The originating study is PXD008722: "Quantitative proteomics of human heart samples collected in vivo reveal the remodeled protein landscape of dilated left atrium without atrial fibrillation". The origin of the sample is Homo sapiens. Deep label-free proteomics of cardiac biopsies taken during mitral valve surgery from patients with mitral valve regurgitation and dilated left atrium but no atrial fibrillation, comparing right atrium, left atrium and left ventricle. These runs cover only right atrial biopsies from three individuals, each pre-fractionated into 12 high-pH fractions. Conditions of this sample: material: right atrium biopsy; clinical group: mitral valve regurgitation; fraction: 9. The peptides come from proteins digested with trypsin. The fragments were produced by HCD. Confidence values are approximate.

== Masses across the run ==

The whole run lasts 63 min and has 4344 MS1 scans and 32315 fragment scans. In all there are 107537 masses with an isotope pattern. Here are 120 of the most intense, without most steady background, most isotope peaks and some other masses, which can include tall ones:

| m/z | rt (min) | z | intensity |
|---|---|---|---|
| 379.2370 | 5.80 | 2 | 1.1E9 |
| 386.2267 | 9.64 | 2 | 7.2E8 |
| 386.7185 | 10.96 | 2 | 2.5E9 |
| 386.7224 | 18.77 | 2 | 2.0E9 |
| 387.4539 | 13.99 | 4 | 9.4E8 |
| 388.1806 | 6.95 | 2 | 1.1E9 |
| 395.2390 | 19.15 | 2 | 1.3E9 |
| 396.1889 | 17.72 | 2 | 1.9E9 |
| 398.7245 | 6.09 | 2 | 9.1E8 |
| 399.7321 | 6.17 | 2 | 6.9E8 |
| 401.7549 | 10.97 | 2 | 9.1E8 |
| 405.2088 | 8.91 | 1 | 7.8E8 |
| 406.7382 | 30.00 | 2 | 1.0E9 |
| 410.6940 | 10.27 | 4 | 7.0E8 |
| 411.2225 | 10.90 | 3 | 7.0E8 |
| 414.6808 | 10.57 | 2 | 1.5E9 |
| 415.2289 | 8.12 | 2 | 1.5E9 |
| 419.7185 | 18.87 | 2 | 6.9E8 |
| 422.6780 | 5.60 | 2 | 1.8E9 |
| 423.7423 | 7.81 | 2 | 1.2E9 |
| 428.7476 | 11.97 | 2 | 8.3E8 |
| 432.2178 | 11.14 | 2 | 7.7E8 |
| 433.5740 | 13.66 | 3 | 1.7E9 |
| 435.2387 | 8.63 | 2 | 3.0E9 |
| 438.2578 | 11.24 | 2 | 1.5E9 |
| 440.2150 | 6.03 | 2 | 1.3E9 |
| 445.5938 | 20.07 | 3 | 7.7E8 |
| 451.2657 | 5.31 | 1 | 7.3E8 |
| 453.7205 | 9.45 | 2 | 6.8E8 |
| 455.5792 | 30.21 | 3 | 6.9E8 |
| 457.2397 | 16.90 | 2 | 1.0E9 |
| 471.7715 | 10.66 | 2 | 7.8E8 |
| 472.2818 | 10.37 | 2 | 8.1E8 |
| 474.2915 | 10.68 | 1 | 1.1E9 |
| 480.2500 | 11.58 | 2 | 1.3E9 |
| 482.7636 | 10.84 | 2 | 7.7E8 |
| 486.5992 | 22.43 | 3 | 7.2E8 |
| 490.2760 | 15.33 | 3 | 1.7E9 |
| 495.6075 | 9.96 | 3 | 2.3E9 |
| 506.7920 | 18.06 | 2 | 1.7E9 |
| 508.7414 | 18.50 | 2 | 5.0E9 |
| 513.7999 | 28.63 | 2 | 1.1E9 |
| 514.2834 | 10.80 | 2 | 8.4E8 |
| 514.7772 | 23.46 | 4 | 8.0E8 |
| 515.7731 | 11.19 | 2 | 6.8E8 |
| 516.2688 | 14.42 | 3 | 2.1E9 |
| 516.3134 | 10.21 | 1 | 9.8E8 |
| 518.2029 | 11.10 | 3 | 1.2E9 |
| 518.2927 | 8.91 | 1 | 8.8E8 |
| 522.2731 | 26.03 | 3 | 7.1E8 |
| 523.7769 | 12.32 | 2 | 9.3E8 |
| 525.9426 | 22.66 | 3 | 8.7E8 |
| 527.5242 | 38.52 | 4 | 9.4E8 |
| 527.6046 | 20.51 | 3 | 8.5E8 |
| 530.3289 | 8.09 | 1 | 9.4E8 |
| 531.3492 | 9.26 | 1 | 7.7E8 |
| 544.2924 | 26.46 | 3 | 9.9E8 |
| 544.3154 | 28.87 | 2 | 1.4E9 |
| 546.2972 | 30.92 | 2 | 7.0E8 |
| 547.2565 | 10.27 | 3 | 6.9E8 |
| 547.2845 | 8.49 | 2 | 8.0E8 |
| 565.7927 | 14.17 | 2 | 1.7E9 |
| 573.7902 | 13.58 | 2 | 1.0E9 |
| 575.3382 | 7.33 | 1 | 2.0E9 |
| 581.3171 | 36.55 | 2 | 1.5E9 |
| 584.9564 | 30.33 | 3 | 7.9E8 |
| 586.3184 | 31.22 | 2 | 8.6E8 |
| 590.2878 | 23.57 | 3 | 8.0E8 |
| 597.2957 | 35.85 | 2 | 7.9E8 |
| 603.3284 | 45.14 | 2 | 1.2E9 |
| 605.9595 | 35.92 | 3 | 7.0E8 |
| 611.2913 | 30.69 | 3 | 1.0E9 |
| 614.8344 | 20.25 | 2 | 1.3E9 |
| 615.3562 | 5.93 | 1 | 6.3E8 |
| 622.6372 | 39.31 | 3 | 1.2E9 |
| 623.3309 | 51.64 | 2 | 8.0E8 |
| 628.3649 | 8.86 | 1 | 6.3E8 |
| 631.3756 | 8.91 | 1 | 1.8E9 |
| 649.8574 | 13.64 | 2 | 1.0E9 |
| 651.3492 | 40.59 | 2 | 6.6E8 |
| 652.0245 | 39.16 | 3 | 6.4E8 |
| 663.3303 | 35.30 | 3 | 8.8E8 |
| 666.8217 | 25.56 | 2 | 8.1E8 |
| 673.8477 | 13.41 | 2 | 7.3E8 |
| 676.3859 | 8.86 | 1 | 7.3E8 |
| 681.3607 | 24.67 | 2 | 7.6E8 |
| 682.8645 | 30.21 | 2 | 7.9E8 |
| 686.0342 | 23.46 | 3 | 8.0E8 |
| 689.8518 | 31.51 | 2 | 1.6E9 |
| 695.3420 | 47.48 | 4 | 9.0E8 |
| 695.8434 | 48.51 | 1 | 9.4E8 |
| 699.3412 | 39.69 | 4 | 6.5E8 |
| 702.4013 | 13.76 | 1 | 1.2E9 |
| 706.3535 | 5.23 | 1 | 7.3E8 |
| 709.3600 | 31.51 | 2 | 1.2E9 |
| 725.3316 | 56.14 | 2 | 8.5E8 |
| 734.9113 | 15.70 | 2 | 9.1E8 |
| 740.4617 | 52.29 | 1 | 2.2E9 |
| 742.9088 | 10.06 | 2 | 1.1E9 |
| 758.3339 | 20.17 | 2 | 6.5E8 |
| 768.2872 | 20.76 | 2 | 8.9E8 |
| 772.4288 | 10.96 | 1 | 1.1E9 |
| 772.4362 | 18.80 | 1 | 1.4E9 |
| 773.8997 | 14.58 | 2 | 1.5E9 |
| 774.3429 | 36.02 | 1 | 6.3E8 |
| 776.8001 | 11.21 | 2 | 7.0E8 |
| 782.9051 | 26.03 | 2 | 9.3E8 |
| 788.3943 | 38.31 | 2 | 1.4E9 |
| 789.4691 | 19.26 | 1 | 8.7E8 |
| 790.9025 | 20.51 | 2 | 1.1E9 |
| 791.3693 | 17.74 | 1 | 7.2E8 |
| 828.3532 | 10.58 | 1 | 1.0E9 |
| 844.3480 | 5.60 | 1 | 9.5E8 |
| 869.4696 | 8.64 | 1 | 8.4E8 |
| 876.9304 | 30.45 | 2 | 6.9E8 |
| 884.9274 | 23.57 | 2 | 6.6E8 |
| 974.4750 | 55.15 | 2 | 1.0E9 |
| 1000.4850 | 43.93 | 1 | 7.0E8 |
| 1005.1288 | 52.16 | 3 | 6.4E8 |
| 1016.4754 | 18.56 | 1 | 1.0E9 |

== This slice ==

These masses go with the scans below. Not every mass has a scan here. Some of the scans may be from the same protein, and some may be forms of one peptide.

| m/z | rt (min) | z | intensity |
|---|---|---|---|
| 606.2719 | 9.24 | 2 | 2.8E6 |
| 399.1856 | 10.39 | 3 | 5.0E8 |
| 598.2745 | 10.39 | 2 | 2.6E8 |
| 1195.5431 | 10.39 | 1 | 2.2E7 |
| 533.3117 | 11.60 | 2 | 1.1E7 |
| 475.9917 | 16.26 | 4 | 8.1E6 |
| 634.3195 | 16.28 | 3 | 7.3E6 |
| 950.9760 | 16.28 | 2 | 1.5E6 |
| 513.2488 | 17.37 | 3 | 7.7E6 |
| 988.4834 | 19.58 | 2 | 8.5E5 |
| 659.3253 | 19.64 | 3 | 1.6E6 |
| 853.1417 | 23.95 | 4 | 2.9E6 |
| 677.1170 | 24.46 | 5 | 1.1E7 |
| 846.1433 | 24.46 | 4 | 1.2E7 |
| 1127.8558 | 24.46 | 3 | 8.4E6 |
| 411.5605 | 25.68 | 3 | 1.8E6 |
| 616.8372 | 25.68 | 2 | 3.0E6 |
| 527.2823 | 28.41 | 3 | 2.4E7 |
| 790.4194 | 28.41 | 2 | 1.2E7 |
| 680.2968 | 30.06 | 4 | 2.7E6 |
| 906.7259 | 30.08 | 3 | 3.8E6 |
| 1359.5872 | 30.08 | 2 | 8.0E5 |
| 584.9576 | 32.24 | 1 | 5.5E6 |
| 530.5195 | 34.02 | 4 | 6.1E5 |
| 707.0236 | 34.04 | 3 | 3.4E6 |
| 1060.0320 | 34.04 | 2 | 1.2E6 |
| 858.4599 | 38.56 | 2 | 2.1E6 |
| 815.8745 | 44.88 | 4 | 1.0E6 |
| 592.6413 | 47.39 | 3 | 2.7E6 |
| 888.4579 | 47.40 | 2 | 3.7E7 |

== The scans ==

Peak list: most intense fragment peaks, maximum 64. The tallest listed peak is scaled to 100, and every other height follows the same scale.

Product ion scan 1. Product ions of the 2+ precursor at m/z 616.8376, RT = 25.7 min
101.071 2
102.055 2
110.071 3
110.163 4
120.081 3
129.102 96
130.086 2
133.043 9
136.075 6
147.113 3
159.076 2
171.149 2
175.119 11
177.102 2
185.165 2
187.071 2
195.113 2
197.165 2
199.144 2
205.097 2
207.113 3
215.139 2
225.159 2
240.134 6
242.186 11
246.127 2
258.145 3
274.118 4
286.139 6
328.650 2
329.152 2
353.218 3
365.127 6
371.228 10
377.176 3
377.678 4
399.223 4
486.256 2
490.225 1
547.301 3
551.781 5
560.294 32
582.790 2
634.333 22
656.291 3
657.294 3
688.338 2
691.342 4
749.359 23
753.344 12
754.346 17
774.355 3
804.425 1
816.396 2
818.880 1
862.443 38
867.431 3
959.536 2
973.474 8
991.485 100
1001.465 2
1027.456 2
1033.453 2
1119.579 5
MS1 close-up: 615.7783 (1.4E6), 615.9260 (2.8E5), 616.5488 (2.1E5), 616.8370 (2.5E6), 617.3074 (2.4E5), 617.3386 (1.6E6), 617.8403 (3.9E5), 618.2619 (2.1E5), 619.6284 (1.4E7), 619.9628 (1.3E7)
Explained peaks:
m/z 102.055: E immonium
m/z 133.043: C(cam) immonium
m/z 175.119: y1
m/z 225.159: b2-NH3
m/z 240.134: internal KE-H2O
m/z 242.186: b2
m/z 258.145: internal KE
m/z 353.218: b3-H2O
m/z 371.228: b3
m/z 486.256: internal KELD
m/z 547.301: y4
m/z 551.781: y9-NH3++
m/z 560.294: y9++
m/z 634.333: y5
m/z 749.359: y6
m/z 862.443: y7
m/z 973.474: y8-H2O
m/z 991.485: y8
m/z 1119.579: y9
What it could be:
1. IKELDSC[Carbamidomethyl]LVR (confident, 99%)

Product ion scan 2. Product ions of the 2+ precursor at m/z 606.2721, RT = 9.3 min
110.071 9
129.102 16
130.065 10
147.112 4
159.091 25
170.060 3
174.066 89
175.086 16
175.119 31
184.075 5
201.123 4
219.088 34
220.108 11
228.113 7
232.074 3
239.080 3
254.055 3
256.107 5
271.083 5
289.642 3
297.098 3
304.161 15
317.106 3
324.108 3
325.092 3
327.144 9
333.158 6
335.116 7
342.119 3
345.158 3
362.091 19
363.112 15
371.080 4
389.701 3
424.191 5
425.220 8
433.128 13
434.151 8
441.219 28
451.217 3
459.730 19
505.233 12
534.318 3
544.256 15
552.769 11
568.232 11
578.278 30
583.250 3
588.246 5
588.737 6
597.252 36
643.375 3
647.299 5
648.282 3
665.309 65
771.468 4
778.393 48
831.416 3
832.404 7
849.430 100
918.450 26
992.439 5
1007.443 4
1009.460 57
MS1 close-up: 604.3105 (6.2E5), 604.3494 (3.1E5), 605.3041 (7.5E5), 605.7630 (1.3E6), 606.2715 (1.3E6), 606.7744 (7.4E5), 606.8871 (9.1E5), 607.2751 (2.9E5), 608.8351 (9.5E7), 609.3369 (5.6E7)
Explained peaks:
m/z 110.071: H immonium
m/z 159.091: W immonium
m/z 175.086: a1
m/z 175.119: y1
m/z 201.123: internal LS
m/z 232.074: internal C[Carbamidomethyl]A
m/z 289.642: y4++
m/z 304.161: y2
m/z 333.158: y5++
m/z 335.116: a2
m/z 345.158: internal C[Carbamidomethyl]AL
m/z 363.112: b2
m/z 389.701: y6++
m/z 424.191: y3-NH3
m/z 425.220: y7++
m/z 434.151: b3
m/z 441.219: y3
m/z 505.233: y8++
m/z 578.278: y4
m/z 647.299: y5-H2O
m/z 648.282: y5-NH3
m/z 665.309: y5
m/z 778.393: y6
m/z 831.416: y7-H2O
m/z 832.404: y7-NH3
m/z 849.430: y7
m/z 992.439: y8-NH3
m/z 1009.460: y8
What it could be:
1. W[Oxidation]C[Carbamidomethyl]ALSHHER (probable, 90%)

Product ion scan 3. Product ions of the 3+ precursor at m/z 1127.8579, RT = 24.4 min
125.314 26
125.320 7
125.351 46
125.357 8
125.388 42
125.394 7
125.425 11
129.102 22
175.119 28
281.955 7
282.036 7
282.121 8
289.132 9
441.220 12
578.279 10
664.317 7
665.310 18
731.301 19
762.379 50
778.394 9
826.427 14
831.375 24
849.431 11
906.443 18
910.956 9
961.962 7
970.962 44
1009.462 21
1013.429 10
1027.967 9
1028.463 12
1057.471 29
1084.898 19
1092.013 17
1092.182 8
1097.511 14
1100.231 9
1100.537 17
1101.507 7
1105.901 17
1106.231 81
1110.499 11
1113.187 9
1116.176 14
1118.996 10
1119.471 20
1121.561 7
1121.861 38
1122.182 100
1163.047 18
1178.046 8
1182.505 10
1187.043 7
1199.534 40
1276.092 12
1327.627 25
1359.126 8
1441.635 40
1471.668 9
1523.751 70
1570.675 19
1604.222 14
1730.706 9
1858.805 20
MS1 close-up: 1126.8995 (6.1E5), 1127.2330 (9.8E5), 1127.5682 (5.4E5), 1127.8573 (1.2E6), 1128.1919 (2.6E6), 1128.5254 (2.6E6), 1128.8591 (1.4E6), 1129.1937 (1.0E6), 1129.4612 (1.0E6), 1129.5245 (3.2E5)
Against scan 2, the neutral mass is about 2170.02 Da heavier. The peaks in common include scan 2's y1, y3, y4, y5, y6, y7 and y8.
Explained peaks:
m/z 175.119: y1
m/z 289.132: internal C[Carbamidomethyl]K
m/z 441.220: y3
m/z 578.279: y4
m/z 664.317: y10++
m/z 665.310: y5
m/z 731.301: internal PTDEC[Carbamidomethyl]K
m/z 762.379: y12++
m/z 778.394: y6
m/z 826.427: y13++
m/z 831.375: b7
m/z 849.431: y7
m/z 906.443: y14++
m/z 961.962: y15-H2O++
m/z 970.962: y15++
m/z 1009.462: y8
m/z 1027.967: b18++
m/z 1028.463: b18++ isotope
m/z 1057.471: b9
m/z 1092.013: b19++
m/z 1110.499: b10-H2O
m/z 1122.182: precursor-NH3+++
m/z 1163.047: y19++
m/z 1178.046: b20-H2O++
m/z 1182.505: y9-NH3
m/z 1187.043: b20++
m/z 1199.534: y9
m/z 1276.092: y21++
m/z 1327.627: y10
m/z 1359.126: b23++
m/z 1441.635: b13
m/z 1523.751: y12
m/z 1570.675: b14
m/z 1604.222: b27++
m/z 1730.706: b15
m/z 1858.805: b16
What it could be:
1. NLREGTC[Carbamidomethyl]PEAPTDEC[Carbamidomethyl]KPVKW[Trp->Kynurenin]C[Carbamidomethyl]ALSHHER (probable, 90%)

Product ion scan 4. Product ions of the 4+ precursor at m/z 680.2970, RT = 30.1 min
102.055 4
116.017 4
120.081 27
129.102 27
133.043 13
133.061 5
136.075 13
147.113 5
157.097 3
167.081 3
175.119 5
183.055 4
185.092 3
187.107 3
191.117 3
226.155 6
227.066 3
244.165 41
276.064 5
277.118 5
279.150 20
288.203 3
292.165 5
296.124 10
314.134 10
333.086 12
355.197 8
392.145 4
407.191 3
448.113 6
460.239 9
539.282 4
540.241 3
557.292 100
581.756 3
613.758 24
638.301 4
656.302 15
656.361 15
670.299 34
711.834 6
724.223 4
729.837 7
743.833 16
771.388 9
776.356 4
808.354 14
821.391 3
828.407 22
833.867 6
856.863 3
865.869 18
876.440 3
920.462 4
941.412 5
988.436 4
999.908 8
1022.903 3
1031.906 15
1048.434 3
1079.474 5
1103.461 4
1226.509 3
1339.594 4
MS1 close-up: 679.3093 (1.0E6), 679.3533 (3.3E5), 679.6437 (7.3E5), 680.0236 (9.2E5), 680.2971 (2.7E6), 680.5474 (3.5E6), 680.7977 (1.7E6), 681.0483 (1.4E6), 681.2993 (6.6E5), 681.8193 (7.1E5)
Explained peaks:
m/z 102.055: E immonium
m/z 120.081: F immonium
m/z 129.102: y1-H2O
m/z 133.043: C(cam) immonium
m/z 136.075: Y immonium
m/z 147.113: y1
m/z 157.097: internal PS-CO
m/z 167.081: internal PS-H2O
m/z 185.092: internal PS
m/z 187.107: y3++
m/z 226.155: y2-H2O
m/z 244.165: y2
m/z 276.064: internal DC[Carbamidomethyl]
m/z 277.118: internal FE
m/z 279.150: y5++
m/z 292.165: b2
m/z 296.124: internal PSE-H2O
m/z 314.134: internal PSE
m/z 333.086: internal DC[Carbamidomethyl]G
m/z 355.197: y3-H2O
m/z 392.145: internal FED
m/z 407.191: b3
m/z 448.113: internal DC[Carbamidomethyl]GD
m/z 460.239: y4
m/z 539.282: y5-H2O
m/z 540.241: b9++
m/z 557.292: y5
m/z 613.758: b10++
m/z 656.361: y6
m/z 670.299: b11++
m/z 743.833: b12++
m/z 771.388: y7
m/z 808.354: b13++
m/z 828.407: y8
m/z 856.863: b14-H2O++
m/z 865.869: b14++
m/z 988.436: y9
m/z 1022.903: b17-H2O++
m/z 1031.906: b17++
m/z 1079.474: b9
m/z 1103.461: y10
m/z 1226.509: b10
m/z 1339.594: b11
What it could be:
1. YKDSAQRDDM[Oxidation]IFEDC[Carbamidomethyl]GDVPSEPK (confident, 99%)

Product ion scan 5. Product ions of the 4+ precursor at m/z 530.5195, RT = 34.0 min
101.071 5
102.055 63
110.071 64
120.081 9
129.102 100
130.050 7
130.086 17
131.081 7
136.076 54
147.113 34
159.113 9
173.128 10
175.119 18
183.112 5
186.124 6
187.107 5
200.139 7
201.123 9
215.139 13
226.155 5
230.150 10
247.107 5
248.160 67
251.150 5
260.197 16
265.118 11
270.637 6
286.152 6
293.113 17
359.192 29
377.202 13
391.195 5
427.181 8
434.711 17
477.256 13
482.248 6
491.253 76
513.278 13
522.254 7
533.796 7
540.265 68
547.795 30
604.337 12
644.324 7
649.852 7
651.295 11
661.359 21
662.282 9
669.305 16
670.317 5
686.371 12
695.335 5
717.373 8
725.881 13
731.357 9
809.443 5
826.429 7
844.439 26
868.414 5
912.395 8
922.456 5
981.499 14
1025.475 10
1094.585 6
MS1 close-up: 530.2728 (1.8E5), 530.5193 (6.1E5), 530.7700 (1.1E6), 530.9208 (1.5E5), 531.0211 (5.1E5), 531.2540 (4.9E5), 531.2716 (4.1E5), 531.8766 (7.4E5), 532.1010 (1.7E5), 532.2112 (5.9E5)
Explained peaks:
m/z 102.055: E immonium
m/z 110.071: H immonium
m/z 129.102: y1-H2O
m/z 130.086: y1-NH3
m/z 136.076: Y immonium
m/z 147.113: y1
m/z 173.128: a2
m/z 183.112: b2-H2O
m/z 200.139: internal AK
m/z 201.123: b2
m/z 230.150: y2-H2O
m/z 248.160: y2
m/z 251.150: internal IH
m/z 265.118: internal EY-CO
m/z 270.637: y4++
m/z 293.113: internal EY
m/z 359.192: y3-H2O
m/z 377.202: y3
m/z 482.248: b9-H2O++
m/z 491.253: b9++
m/z 522.254: y4-H2O
m/z 540.265: y4
m/z 547.795: b10++
m/z 604.337: b11++
m/z 644.324: b6
m/z 651.295: y5-H2O
m/z 661.359: b12++
m/z 669.305: y5
m/z 717.373: b13-NH3++
m/z 725.881: b13++
m/z 731.357: b7
m/z 826.429: b8-H2O
m/z 844.439: b8
m/z 912.395: y7
m/z 981.499: b9
m/z 1025.475: y8
m/z 1094.585: b10
What it could be:
1. LSAKEDSIHILNEEYETK (confident, 99%)

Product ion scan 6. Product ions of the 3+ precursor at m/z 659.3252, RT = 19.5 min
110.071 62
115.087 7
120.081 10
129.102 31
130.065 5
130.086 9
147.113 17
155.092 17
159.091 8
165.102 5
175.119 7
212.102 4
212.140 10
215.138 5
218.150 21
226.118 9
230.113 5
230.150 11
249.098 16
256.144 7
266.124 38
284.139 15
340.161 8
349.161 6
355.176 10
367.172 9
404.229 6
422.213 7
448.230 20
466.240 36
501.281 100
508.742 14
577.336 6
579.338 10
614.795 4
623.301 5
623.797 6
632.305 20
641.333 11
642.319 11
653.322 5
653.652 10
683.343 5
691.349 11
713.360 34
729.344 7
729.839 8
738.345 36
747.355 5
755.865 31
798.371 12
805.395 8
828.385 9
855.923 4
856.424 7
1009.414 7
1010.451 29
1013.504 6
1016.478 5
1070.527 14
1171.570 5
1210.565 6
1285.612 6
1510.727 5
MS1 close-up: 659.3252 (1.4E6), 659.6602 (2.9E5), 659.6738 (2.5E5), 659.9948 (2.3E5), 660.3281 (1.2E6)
Explained peaks:
m/z 110.071: H immonium
m/z 129.102: y1-H2O
m/z 130.086: y1-NH3
m/z 147.113: y1
m/z 159.091: W immonium
m/z 212.102: internal QT-H2O
m/z 218.150: y2
m/z 226.118: internal PQ
m/z 230.113: internal QT
m/z 249.098: b2-NH3
m/z 256.144: internal PW-CO
m/z 266.124: b2
m/z 284.139: internal PW
m/z 340.161: internal PQN
m/z 349.161: b3-H2O
m/z 355.176: internal PWA
m/z 367.172: b3
m/z 404.229: y3
m/z 448.230: b4-H2O
m/z 466.240: b4
m/z 501.281: y4
m/z 623.301: b12-H2O++
m/z 623.797: b12-NH3++
m/z 632.305: b12++
m/z 653.322: precursor-H2O+++
m/z 653.652: precursor-NH3+++
m/z 691.349: b6
m/z 713.360: y6
m/z 729.344: b14-H2O++
m/z 729.839: b14-NH3++
m/z 738.345: b14++
m/z 747.355: y14-NH3++
m/z 755.865: y14++
m/z 805.395: b7
m/z 828.385: y7
m/z 855.923: y16++
m/z 856.424: y16++ isotope
m/z 1013.504: y9
m/z 1070.527: y10
m/z 1171.570: y11
m/z 1285.612: y12
m/z 1510.727: y14
What it could be:
1. HQTVPQNTGGKN[Deamidated]PDPWAK (confident, 99%)

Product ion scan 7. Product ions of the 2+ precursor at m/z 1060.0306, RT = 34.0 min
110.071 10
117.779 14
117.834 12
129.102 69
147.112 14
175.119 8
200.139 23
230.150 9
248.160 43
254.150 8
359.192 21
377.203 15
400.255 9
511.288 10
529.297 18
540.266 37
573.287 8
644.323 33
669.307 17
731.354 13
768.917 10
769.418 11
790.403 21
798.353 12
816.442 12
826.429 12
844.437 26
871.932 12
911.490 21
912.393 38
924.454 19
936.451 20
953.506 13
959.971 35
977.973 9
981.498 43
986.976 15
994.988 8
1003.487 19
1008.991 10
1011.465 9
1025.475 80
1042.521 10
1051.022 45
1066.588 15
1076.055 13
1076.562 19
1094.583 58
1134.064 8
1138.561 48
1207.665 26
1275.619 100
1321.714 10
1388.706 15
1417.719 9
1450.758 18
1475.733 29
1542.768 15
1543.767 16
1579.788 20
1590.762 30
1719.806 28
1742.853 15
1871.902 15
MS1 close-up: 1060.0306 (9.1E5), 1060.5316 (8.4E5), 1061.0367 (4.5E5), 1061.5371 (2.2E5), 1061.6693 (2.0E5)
Same neutral mass as scan 5, in a different charge state and at about the same time. Shared peaks include that scan's b10, y1, y2, y3, y4, y5, y7 and y8.
Explained peaks:
m/z 110.071: H immonium
m/z 129.102: y1-H2O
m/z 147.112: y1
m/z 200.139: internal AK
m/z 230.150: y2-H2O
m/z 248.160: y2
m/z 254.150: b3-H2O
m/z 359.192: y3-H2O
m/z 377.203: y3
m/z 400.255: b4
m/z 511.288: b5-H2O
m/z 529.297: b5
m/z 540.266: y4
m/z 644.323: b6
m/z 669.307: y5
m/z 731.354: b7
m/z 790.403: b14++
m/z 798.353: y6
m/z 816.442: a8
m/z 826.429: b8-H2O
m/z 844.437: b8
m/z 871.932: b15++
m/z 912.393: y7
m/z 924.454: y15++
m/z 936.451: b16++
m/z 953.506: a9
m/z 959.971: y16++
m/z 977.973: b17-H2O++
m/z 981.498: b9
m/z 986.976: b17++
m/z 1003.487: y17++
m/z 1025.475: y8
m/z 1051.022: precursor-H2O++
m/z 1066.588: a10
m/z 1076.562: b10-H2O
m/z 1094.583: b10
m/z 1138.561: y9
m/z 1207.665: b11
m/z 1275.619: y10
m/z 1321.714: b12
m/z 1388.706: y11
m/z 1450.758: b13
m/z 1475.733: y12
m/z 1579.788: b14
m/z 1590.762: y13
m/z 1719.806: y14
m/z 1742.853: b15
m/z 1871.902: b16
What it could be:
1. LSAKEDSIHILNEEYETK (confident, 99%)

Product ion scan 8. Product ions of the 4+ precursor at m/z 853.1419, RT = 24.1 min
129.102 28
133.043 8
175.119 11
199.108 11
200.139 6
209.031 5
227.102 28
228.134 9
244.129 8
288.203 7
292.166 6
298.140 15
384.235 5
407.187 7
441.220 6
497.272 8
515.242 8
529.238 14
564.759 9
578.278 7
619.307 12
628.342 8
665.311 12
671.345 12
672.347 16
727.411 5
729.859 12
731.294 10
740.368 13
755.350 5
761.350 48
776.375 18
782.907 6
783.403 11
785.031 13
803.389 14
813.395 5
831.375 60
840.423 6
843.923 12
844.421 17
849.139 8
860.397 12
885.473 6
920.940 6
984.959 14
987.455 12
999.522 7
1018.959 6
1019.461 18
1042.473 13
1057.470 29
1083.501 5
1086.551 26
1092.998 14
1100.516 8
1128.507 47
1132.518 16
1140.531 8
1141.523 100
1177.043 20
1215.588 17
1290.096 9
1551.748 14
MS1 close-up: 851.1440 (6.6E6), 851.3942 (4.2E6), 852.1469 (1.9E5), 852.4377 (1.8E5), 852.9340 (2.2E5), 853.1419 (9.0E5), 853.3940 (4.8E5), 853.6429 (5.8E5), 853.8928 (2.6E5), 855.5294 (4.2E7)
Against scan 3, this peptide measures about 27.99 Da heavier. Recurring here: scan 3's b7, b9, y1, y3, y4 and y5. Moved by the same mass, divided by the ion's charge: scan 3's y12 to 1551.748, y12++ to 776.375, y13++ to 840.423, y15++ to 984.959, y19++ to 1177.043.
Explained peaks:
m/z 133.043: C(cam) immonium
m/z 175.119: y1
m/z 199.108: internal PT
m/z 200.139: a2
m/z 227.102: internal PE
m/z 228.134: b2
m/z 298.140: internal PEA
m/z 384.235: b3
m/z 407.187: b7-H2O++
m/z 441.220: y3
m/z 529.238: b9++
m/z 564.759: b10++
m/z 578.278: y4
m/z 665.311: y5
m/z 671.345: b6
m/z 761.350: y18+++
m/z 776.375: y12++
m/z 785.031: y19+++
m/z 831.375: b7
m/z 840.423: y13++
m/z 860.397: y21+++
m/z 984.959: y15++
m/z 1018.959: b18-H2O++
m/z 1019.461: b18-NH3++
m/z 1042.473: y16++
m/z 1057.470: b9
m/z 1083.501: b19-NH3++
m/z 1092.998: y17++
m/z 1100.516: a10
m/z 1128.507: b10
m/z 1132.518: y18-H2O++
m/z 1141.523: y18++
m/z 1177.043: y19++
m/z 1290.096: y21++
m/z 1551.748: y12
What it could be:
1. NLREGTC[Carbamidomethyl]PEAPTDEC[Carbamidomethyl]KPVKW[Dioxidation]C[Carbamidomethyl]ALSHHER (likely, 80%)

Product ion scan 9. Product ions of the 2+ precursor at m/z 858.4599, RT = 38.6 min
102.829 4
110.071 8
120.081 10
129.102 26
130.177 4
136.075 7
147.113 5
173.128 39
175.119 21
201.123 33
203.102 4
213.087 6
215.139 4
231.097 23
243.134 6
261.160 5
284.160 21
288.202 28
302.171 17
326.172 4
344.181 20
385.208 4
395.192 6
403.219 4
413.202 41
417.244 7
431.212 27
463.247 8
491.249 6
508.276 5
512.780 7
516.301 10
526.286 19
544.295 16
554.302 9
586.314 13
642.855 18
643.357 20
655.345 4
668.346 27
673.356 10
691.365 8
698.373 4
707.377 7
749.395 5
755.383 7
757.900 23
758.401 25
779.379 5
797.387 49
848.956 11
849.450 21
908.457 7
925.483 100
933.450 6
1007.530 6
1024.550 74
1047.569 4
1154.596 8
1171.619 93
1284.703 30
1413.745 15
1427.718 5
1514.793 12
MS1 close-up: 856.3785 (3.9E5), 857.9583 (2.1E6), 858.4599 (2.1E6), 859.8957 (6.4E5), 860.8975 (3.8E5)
Explained peaks:
m/z 110.071: H immonium
m/z 120.081: F immonium
m/z 173.128: a2
m/z 175.119: y1
m/z 201.123: b2
m/z 203.102: internal TE-CO
m/z 213.087: internal TE-H2O
m/z 215.139: internal LT
m/z 231.097: internal TE
m/z 243.134: internal EL
m/z 261.160: internal LF
m/z 284.160: b3-H2O
m/z 288.202: y2
m/z 302.171: b3
m/z 326.172: internal LTE-H2O
m/z 344.181: internal LTE
m/z 403.219: a4
m/z 413.202: b4-H2O
m/z 417.244: y3
m/z 431.212: b4
m/z 463.247: y7++
m/z 491.249: internal TELF
m/z 512.780: y8++
m/z 516.301: a5
m/z 526.286: b5-H2O
m/z 544.295: b5
m/z 554.302: y4
m/z 586.314: y9++
m/z 642.855: y10++
m/z 643.357: y10++ isotope
m/z 668.346: y5
m/z 673.356: b6-H2O
m/z 691.365: b6
m/z 698.373: y11-H2O++
m/z 707.377: y11++
m/z 757.900: y12++
m/z 758.401: y12++ isotope
m/z 779.379: y6-H2O
m/z 797.387: y6
m/z 848.956: precursor-H2O++
m/z 849.450: precursor-NH3++
m/z 908.457: y7-NH3
m/z 925.483: y7
m/z 1007.530: y8-NH3
m/z 1024.550: y8
m/z 1047.569: b9
m/z 1154.596: y9-NH3
m/z 1171.619: y9
m/z 1284.703: y10
m/z 1413.745: y11
m/z 1427.718: b12
m/z 1514.793: y12
What it could be:
1. SLTELFVKENHELR at M+1 (confident, 99%)

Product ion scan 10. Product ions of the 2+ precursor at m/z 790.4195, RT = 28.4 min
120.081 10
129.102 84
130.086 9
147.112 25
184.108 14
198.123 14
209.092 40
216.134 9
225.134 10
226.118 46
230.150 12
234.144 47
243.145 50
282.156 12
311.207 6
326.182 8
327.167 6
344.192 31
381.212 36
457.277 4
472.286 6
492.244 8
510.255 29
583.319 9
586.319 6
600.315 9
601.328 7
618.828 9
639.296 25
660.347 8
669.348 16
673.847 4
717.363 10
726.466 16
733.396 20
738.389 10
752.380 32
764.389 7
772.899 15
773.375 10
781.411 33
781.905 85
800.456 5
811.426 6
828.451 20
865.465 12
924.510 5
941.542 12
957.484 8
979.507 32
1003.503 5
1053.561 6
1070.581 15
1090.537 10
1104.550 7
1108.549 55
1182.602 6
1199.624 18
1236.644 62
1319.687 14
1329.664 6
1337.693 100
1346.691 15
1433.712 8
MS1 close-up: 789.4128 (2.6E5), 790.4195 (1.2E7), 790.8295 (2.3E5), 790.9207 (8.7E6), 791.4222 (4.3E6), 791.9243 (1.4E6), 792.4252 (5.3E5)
Explained peaks:
m/z 120.081: F immonium
m/z 129.102: y1-H2O
m/z 130.086: y1-NH3
m/z 147.112: y1
m/z 216.134: y2-H2O
m/z 225.134: b2-H2O
m/z 226.118: b2-NH3
m/z 230.150: internal KT
m/z 234.144: y2
m/z 243.145: b2
m/z 326.182: b3-H2O
m/z 327.167: b3-NH3
m/z 344.192: b3
m/z 381.212: y3
m/z 472.286: b4
m/z 492.244: y4-H2O
m/z 510.255: y4
m/z 583.319: b5-H2O
m/z 600.315: b10++
m/z 601.328: b5
m/z 618.828: y10++
m/z 639.296: y5
m/z 660.347: y11-H2O++
m/z 669.348: y11++
m/z 673.847: b11++
m/z 717.363: b12++
m/z 733.396: y12++
m/z 752.380: y6
m/z 781.411: precursor-H2O++
m/z 781.905: precursor-NH3++
m/z 800.456: a7
m/z 811.426: b7-NH3
m/z 828.451: b7
m/z 865.465: y7
m/z 924.510: b8-NH3
m/z 941.542: b8
m/z 979.507: y8
m/z 1053.561: b9-NH3
m/z 1070.581: b9
m/z 1090.537: y9-H2O
m/z 1108.549: y9
m/z 1182.602: b10-NH3
m/z 1199.624: b10
m/z 1236.644: y10
m/z 1319.687: y11-H2O
m/z 1329.664: b11-NH3
m/z 1337.693: y11
m/z 1346.691: b11
m/z 1433.712: b12
What it could be:
1. NKTKENILEEFSK (confident, 99%)

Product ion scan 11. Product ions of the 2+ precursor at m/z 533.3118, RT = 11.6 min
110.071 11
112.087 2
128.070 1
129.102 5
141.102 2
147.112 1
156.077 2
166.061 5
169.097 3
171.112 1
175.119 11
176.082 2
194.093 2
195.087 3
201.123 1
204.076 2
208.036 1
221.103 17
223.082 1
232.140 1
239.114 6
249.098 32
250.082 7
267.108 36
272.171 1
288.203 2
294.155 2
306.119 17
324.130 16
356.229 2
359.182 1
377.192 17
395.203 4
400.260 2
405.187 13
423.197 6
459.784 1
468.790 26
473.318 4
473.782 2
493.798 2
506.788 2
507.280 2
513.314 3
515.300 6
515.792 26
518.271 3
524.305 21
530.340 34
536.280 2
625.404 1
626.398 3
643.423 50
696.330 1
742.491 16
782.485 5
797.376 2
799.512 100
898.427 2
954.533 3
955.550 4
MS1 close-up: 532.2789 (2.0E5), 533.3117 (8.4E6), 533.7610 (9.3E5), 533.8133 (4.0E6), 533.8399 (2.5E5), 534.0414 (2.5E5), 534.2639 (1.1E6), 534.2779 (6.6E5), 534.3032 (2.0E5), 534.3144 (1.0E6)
Explained peaks:
m/z 110.071: H immonium
m/z 112.087: R-NH3 immonium
m/z 171.112: internal LG
m/z 175.119: y1
m/z 195.087: internal HG
m/z 239.114: a2
m/z 249.098: b2-H2O
m/z 267.108: b2
m/z 288.203: y2
m/z 294.155: internal HGV
m/z 306.119: b3-H2O
m/z 324.130: b3
m/z 356.229: internal LGGK
m/z 395.203: a4
m/z 400.260: y8++
m/z 405.187: b4-H2O
m/z 423.197: b4
m/z 468.790: y9++
m/z 473.318: y4
m/z 513.314: y5-NH3
m/z 518.271: b5-H2O
m/z 524.305: precursor-H2O++
m/z 530.340: y5
m/z 536.280: b5
m/z 626.398: y6-NH3
m/z 643.423: y6
m/z 742.491: y7
m/z 782.485: y8-NH3
m/z 799.512: y8
What it could be:
1. EHGVLGGKLR (confident, 99%)

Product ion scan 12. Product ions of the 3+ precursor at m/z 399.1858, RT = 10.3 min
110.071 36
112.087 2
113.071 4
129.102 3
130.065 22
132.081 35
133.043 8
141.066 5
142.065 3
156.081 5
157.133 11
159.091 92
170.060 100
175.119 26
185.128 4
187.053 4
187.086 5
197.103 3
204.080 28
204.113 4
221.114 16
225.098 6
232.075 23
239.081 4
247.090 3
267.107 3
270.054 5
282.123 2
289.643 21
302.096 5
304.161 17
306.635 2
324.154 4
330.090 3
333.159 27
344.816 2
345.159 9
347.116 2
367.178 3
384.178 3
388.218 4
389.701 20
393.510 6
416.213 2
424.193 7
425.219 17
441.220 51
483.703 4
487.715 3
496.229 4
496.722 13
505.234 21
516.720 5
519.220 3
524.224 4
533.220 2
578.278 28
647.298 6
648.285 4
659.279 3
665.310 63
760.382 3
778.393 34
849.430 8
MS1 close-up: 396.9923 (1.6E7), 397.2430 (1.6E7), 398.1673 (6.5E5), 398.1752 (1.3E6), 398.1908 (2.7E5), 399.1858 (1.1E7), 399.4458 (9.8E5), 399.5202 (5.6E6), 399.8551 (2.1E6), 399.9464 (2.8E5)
Compared with scan 2, the neutral mass is about 15.99 Da lighter. The peaks in common include scan 2's y4++, y5, y5++, y6, y6++, y7, y7++ and y8++. Moved by the same mass: scan 2's b2 to 347.116.
Explained peaks:
m/z 110.071: H immonium
m/z 112.087: R-NH3 immonium
m/z 133.043: C(cam) immonium
m/z 157.133: internal AL-CO
m/z 159.091: W immonium
m/z 175.119: y1
m/z 185.128: internal AL
m/z 197.103: internal SH-CO
m/z 204.080: internal C[Carbamidomethyl]A-CO
m/z 221.114: y3++
m/z 225.098: internal SH
m/z 232.075: internal C[Carbamidomethyl]A
m/z 267.107: internal HE
m/z 289.643: y4++
m/z 304.161: y2
m/z 324.154: y5-H2O++
m/z 333.159: y5++
m/z 345.159: internal C[Carbamidomethyl]AL
m/z 347.116: b2
m/z 389.701: y6++
m/z 393.510: precursor-NH3+++
m/z 416.213: y7-H2O++
m/z 424.193: y3-NH3
m/z 425.219: y7++
m/z 441.220: y3
m/z 496.229: y8-H2O++
m/z 496.722: y8-NH3++
m/z 505.234: y8++
m/z 578.278: y4
m/z 647.298: y5-H2O
m/z 648.285: y5-NH3
m/z 665.310: y5
m/z 760.382: y6-H2O
m/z 778.393: y6
m/z 849.430: y7
What it could be:
1. WC[Carbamidomethyl]ALSHHER (confident, 99%)

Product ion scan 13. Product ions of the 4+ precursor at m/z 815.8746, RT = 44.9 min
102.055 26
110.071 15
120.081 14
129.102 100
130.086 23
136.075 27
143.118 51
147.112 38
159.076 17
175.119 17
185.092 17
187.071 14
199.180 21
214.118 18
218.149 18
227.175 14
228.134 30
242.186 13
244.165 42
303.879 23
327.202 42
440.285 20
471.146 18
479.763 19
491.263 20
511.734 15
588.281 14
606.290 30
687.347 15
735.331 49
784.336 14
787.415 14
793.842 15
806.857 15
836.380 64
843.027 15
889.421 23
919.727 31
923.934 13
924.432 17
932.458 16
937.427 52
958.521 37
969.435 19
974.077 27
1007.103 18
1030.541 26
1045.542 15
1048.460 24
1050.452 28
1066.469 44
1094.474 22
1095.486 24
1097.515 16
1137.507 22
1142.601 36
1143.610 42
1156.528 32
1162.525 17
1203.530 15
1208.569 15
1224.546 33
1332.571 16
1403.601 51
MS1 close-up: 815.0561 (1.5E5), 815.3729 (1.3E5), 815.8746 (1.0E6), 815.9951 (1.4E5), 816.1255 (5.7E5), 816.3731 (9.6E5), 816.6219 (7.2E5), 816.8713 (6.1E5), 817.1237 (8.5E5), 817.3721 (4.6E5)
Explained peaks:
m/z 102.055: E immonium
m/z 129.102: y1-H2O
m/z 130.086: y1-NH3
m/z 147.112: y1
m/z 218.149: y2
m/z 242.186: b2
m/z 491.263: y4
m/z 588.281: y5-H2O
m/z 606.290: y5
m/z 735.331: y6
m/z 836.380: y7
m/z 889.421: b15++
m/z 937.427: y8
m/z 969.435: b16++
m/z 1007.103: y26+++
m/z 1048.460: y9-H2O
m/z 1050.452: b8
m/z 1066.469: y9
m/z 1137.507: y10
m/z 1162.525: b20++
m/z 1224.546: y11
What it could be:
1. LKC[Carbamidomethyl]DEW[Dioxidation]SVNSVGKIEC[Carbamidomethyl]VSAETTEDC[Carbamidomethyl]IAK (likely, 80%)

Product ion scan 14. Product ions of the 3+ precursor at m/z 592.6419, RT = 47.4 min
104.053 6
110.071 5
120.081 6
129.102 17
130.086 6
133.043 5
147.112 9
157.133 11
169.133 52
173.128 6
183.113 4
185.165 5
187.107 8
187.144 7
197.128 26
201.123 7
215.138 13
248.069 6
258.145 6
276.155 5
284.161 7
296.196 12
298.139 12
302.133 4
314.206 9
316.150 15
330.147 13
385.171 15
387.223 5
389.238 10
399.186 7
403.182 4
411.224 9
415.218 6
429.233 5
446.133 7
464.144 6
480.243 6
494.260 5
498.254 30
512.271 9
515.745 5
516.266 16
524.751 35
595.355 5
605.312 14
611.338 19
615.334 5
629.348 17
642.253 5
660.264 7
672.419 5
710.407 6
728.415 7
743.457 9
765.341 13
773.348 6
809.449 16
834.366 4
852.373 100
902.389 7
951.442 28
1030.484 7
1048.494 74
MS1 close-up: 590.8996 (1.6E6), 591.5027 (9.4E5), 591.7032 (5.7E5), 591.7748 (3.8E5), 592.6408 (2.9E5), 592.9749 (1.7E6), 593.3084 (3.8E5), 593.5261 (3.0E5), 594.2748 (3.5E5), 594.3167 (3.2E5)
Explained peaks:
m/z 129.102: y1-H2O
m/z 130.086: y1-NH3
m/z 133.043: C(cam) immonium
m/z 147.112: y1
m/z 169.133: internal VP-CO
m/z 173.128: a2
m/z 183.113: b2-H2O
m/z 187.107: internal VS
m/z 187.144: internal TL-CO
m/z 197.128: internal VP
m/z 201.123: b2
m/z 215.138: internal TL
m/z 248.069: internal SC[Carbamidomethyl]
m/z 258.145: y2-H2O
m/z 276.155: y2
m/z 284.161: internal PVS
m/z 296.196: internal VPV
m/z 298.139: b3-H2O
m/z 302.133: internal SDV
m/z 314.206: internal VTL
m/z 316.150: b3
m/z 387.223: a4
m/z 389.238: y3
m/z 403.182: internal SDVT
m/z 415.218: b4
m/z 429.233: internal DVTL
m/z 464.144: internal SC[Carbamidomethyl]SE
m/z 498.254: b5-H2O
m/z 515.745: y9-H2O++
m/z 516.266: b5
m/z 524.751: y9++
m/z 605.312: y5
m/z 611.338: b6-H2O
m/z 629.348: b6
m/z 660.264: internal PVSC[Carbamidomethyl]SE
m/z 710.407: b7-H2O
m/z 728.415: b7
m/z 765.341: y6
m/z 834.366: y7-H2O
m/z 852.373: y7
m/z 951.442: y8
m/z 1030.484: y9-H2O
m/z 1048.494: y9
What it could be:
1. LSDVTLVPVSC[Carbamidomethyl]SELEK (confident, 99%)

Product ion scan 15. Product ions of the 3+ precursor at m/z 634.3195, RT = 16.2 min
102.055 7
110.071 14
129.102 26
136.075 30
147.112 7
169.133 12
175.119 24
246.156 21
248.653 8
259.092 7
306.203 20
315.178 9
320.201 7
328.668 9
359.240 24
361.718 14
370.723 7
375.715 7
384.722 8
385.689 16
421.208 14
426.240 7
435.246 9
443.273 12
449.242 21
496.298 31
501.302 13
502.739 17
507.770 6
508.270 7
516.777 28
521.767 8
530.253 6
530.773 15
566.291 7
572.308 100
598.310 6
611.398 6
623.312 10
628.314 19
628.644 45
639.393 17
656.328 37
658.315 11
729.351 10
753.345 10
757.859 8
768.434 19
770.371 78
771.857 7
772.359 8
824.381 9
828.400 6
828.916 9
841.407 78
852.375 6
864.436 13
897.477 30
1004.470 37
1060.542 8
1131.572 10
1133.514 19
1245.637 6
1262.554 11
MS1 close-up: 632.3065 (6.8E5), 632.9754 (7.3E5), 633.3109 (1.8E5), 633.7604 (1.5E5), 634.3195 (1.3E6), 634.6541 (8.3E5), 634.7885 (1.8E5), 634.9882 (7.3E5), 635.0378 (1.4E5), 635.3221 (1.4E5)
Explained peaks:
m/z 102.055: E immonium
m/z 110.071: H immonium
m/z 136.075: Y immonium
m/z 175.119: y1
m/z 246.156: y2
m/z 248.653: y4++
m/z 259.092: internal EE
m/z 315.178: b3
m/z 320.201: b6++
m/z 328.668: y5++
m/z 359.240: y3
m/z 375.715: b7-H2O++
m/z 384.722: b7++
m/z 385.689: y6++
m/z 421.208: y7++
m/z 443.273: b4
m/z 449.242: b8++
m/z 496.298: y4
m/z 502.739: y8++
m/z 521.767: b9-H2O++
m/z 530.773: b9++
m/z 566.291: b10++
m/z 611.398: a6
m/z 623.312: b11++
m/z 628.314: precursor-H2O+++
m/z 628.644: precursor-NH3+++
m/z 639.393: b6
m/z 656.328: y5
m/z 753.345: y6-NH3
m/z 768.434: b7
m/z 770.371: y6
m/z 771.857: b13++
m/z 772.359: b13++ isotope
m/z 824.381: y7-NH3
m/z 828.400: b14++
m/z 841.407: y7
m/z 897.477: b8
m/z 1004.470: y8
m/z 1060.542: b9
m/z 1131.572: b10
m/z 1133.514: y9
m/z 1262.554: y10
What it could be:
1. GTRKPVEEYANC[Carbamidomethyl]HLAR (confident, 99%)

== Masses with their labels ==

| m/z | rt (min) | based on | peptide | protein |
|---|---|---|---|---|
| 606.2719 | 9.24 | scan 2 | W[Oxidation]C[Carbamidomethyl]ALSHHER | TF |
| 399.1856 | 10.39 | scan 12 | WC[Carbamidomethyl]ALSHHER | TF |
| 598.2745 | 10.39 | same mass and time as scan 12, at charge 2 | WC[Carbamidomethyl]ALSHHER | TF |
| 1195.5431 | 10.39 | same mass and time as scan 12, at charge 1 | WC[Carbamidomethyl]ALSHHER | TF |
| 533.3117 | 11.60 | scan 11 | EHGVLGGKLR | DDAH2 |
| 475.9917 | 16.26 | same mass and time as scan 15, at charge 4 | GTRKPVEEYANC[Carbamidomethyl]HLAR | TF |
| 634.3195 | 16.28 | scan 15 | GTRKPVEEYANC[Carbamidomethyl]HLAR | TF |
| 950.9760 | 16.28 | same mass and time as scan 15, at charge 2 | GTRKPVEEYANC[Carbamidomethyl]HLAR | TF |
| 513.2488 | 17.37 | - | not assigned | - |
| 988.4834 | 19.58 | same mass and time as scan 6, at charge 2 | HQTVPQNTGGKN[Deamidated]PDPWAK | TF |
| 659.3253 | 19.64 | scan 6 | HQTVPQNTGGKN[Deamidated]PDPWAK | TF |
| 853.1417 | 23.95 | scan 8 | NLREGTC[Carbamidomethyl]PEAPTDEC[Carbamidomethyl]KPVKW[Dioxidation]C[Carbamidomethyl]ALSHHER (uncertain) | TF, if the peptide is right |
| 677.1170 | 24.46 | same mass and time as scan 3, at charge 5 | NLREGTC[Carbamidomethyl]PEAPTDEC[Carbamidomethyl]KPVKW[Trp->Kynurenin]C[Carbamidomethyl]ALSHHER | TF |
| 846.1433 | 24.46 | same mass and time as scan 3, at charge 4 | NLREGTC[Carbamidomethyl]PEAPTDEC[Carbamidomethyl]KPVKW[Trp->Kynurenin]C[Carbamidomethyl]ALSHHER | TF |
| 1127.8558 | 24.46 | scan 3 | NLREGTC[Carbamidomethyl]PEAPTDEC[Carbamidomethyl]KPVKW[Trp->Kynurenin]C[Carbamidomethyl]ALSHHER | TF |
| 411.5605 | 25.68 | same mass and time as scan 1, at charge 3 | IKELDSC[Carbamidomethyl]LVR | GOLGA4 |
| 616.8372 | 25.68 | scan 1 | IKELDSC[Carbamidomethyl]LVR | GOLGA4 |
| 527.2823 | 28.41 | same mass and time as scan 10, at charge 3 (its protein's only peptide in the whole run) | NKTKENILEEFSK | HNRNPR (rests on one peptide) |
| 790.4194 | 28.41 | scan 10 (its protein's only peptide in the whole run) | NKTKENILEEFSK | HNRNPR (rests on one peptide) |
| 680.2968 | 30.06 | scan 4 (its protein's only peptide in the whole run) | YKDSAQRDDM[Oxidation]IFEDC[Carbamidomethyl]GDVPSEPK | ATP1B1 (rests on one peptide) |
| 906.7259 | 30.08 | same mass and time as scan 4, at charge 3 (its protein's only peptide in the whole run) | YKDSAQRDDM[Oxidation]IFEDC[Carbamidomethyl]GDVPSEPK | ATP1B1 (rests on one peptide) |
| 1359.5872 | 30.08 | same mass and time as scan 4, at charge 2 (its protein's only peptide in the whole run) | YKDSAQRDDM[Oxidation]IFEDC[Carbamidomethyl]GDVPSEPK | ATP1B1 (rests on one peptide) |
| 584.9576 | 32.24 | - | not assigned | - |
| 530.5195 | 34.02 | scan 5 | LSAKEDSIHILNEEYETK | GOLGA4 |
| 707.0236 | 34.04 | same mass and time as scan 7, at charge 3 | LSAKEDSIHILNEEYETK | GOLGA4 |
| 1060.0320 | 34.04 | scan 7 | LSAKEDSIHILNEEYETK | GOLGA4 |
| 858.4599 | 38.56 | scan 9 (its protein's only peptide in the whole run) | SLTELFVKENHELR at M+1 | TRNT1 (rests on one peptide) |
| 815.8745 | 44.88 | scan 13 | LKC[Carbamidomethyl]DEW[Dioxidation]SVNSVGKIEC[Carbamidomethyl]VSAETTEDC[Carbamidomethyl]IAK (uncertain) | TF, if the peptide is right |
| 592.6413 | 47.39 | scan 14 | LSDVTLVPVSC[Carbamidomethyl]SELEK | DDAH2 |
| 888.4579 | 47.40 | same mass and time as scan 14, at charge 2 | LSDVTLVPVSC[Carbamidomethyl]SELEK | DDAH2 |

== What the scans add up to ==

- Scans 1, 5 and 7: 2 peptides of Golgin subfamily A member 4 (GOLGA4, Q13439). These scans cover residues 931-948 and 1856-1865 of its 2230 residues.
- Scans 2, 3, 6, 12 and 15: 4 peptides of Serotransferrin (TF, P02787). These scans cover residues 344-371, 554-571 and 585-600 of its 698 residues. Scans 8 and 13 may belong here too.
- Scans 11 and 14: 2 peptides of Putative hydrolase DDAH2 (DDAH2, O95865). These scans cover residues 44-53 and 252-267 of its 285 residues.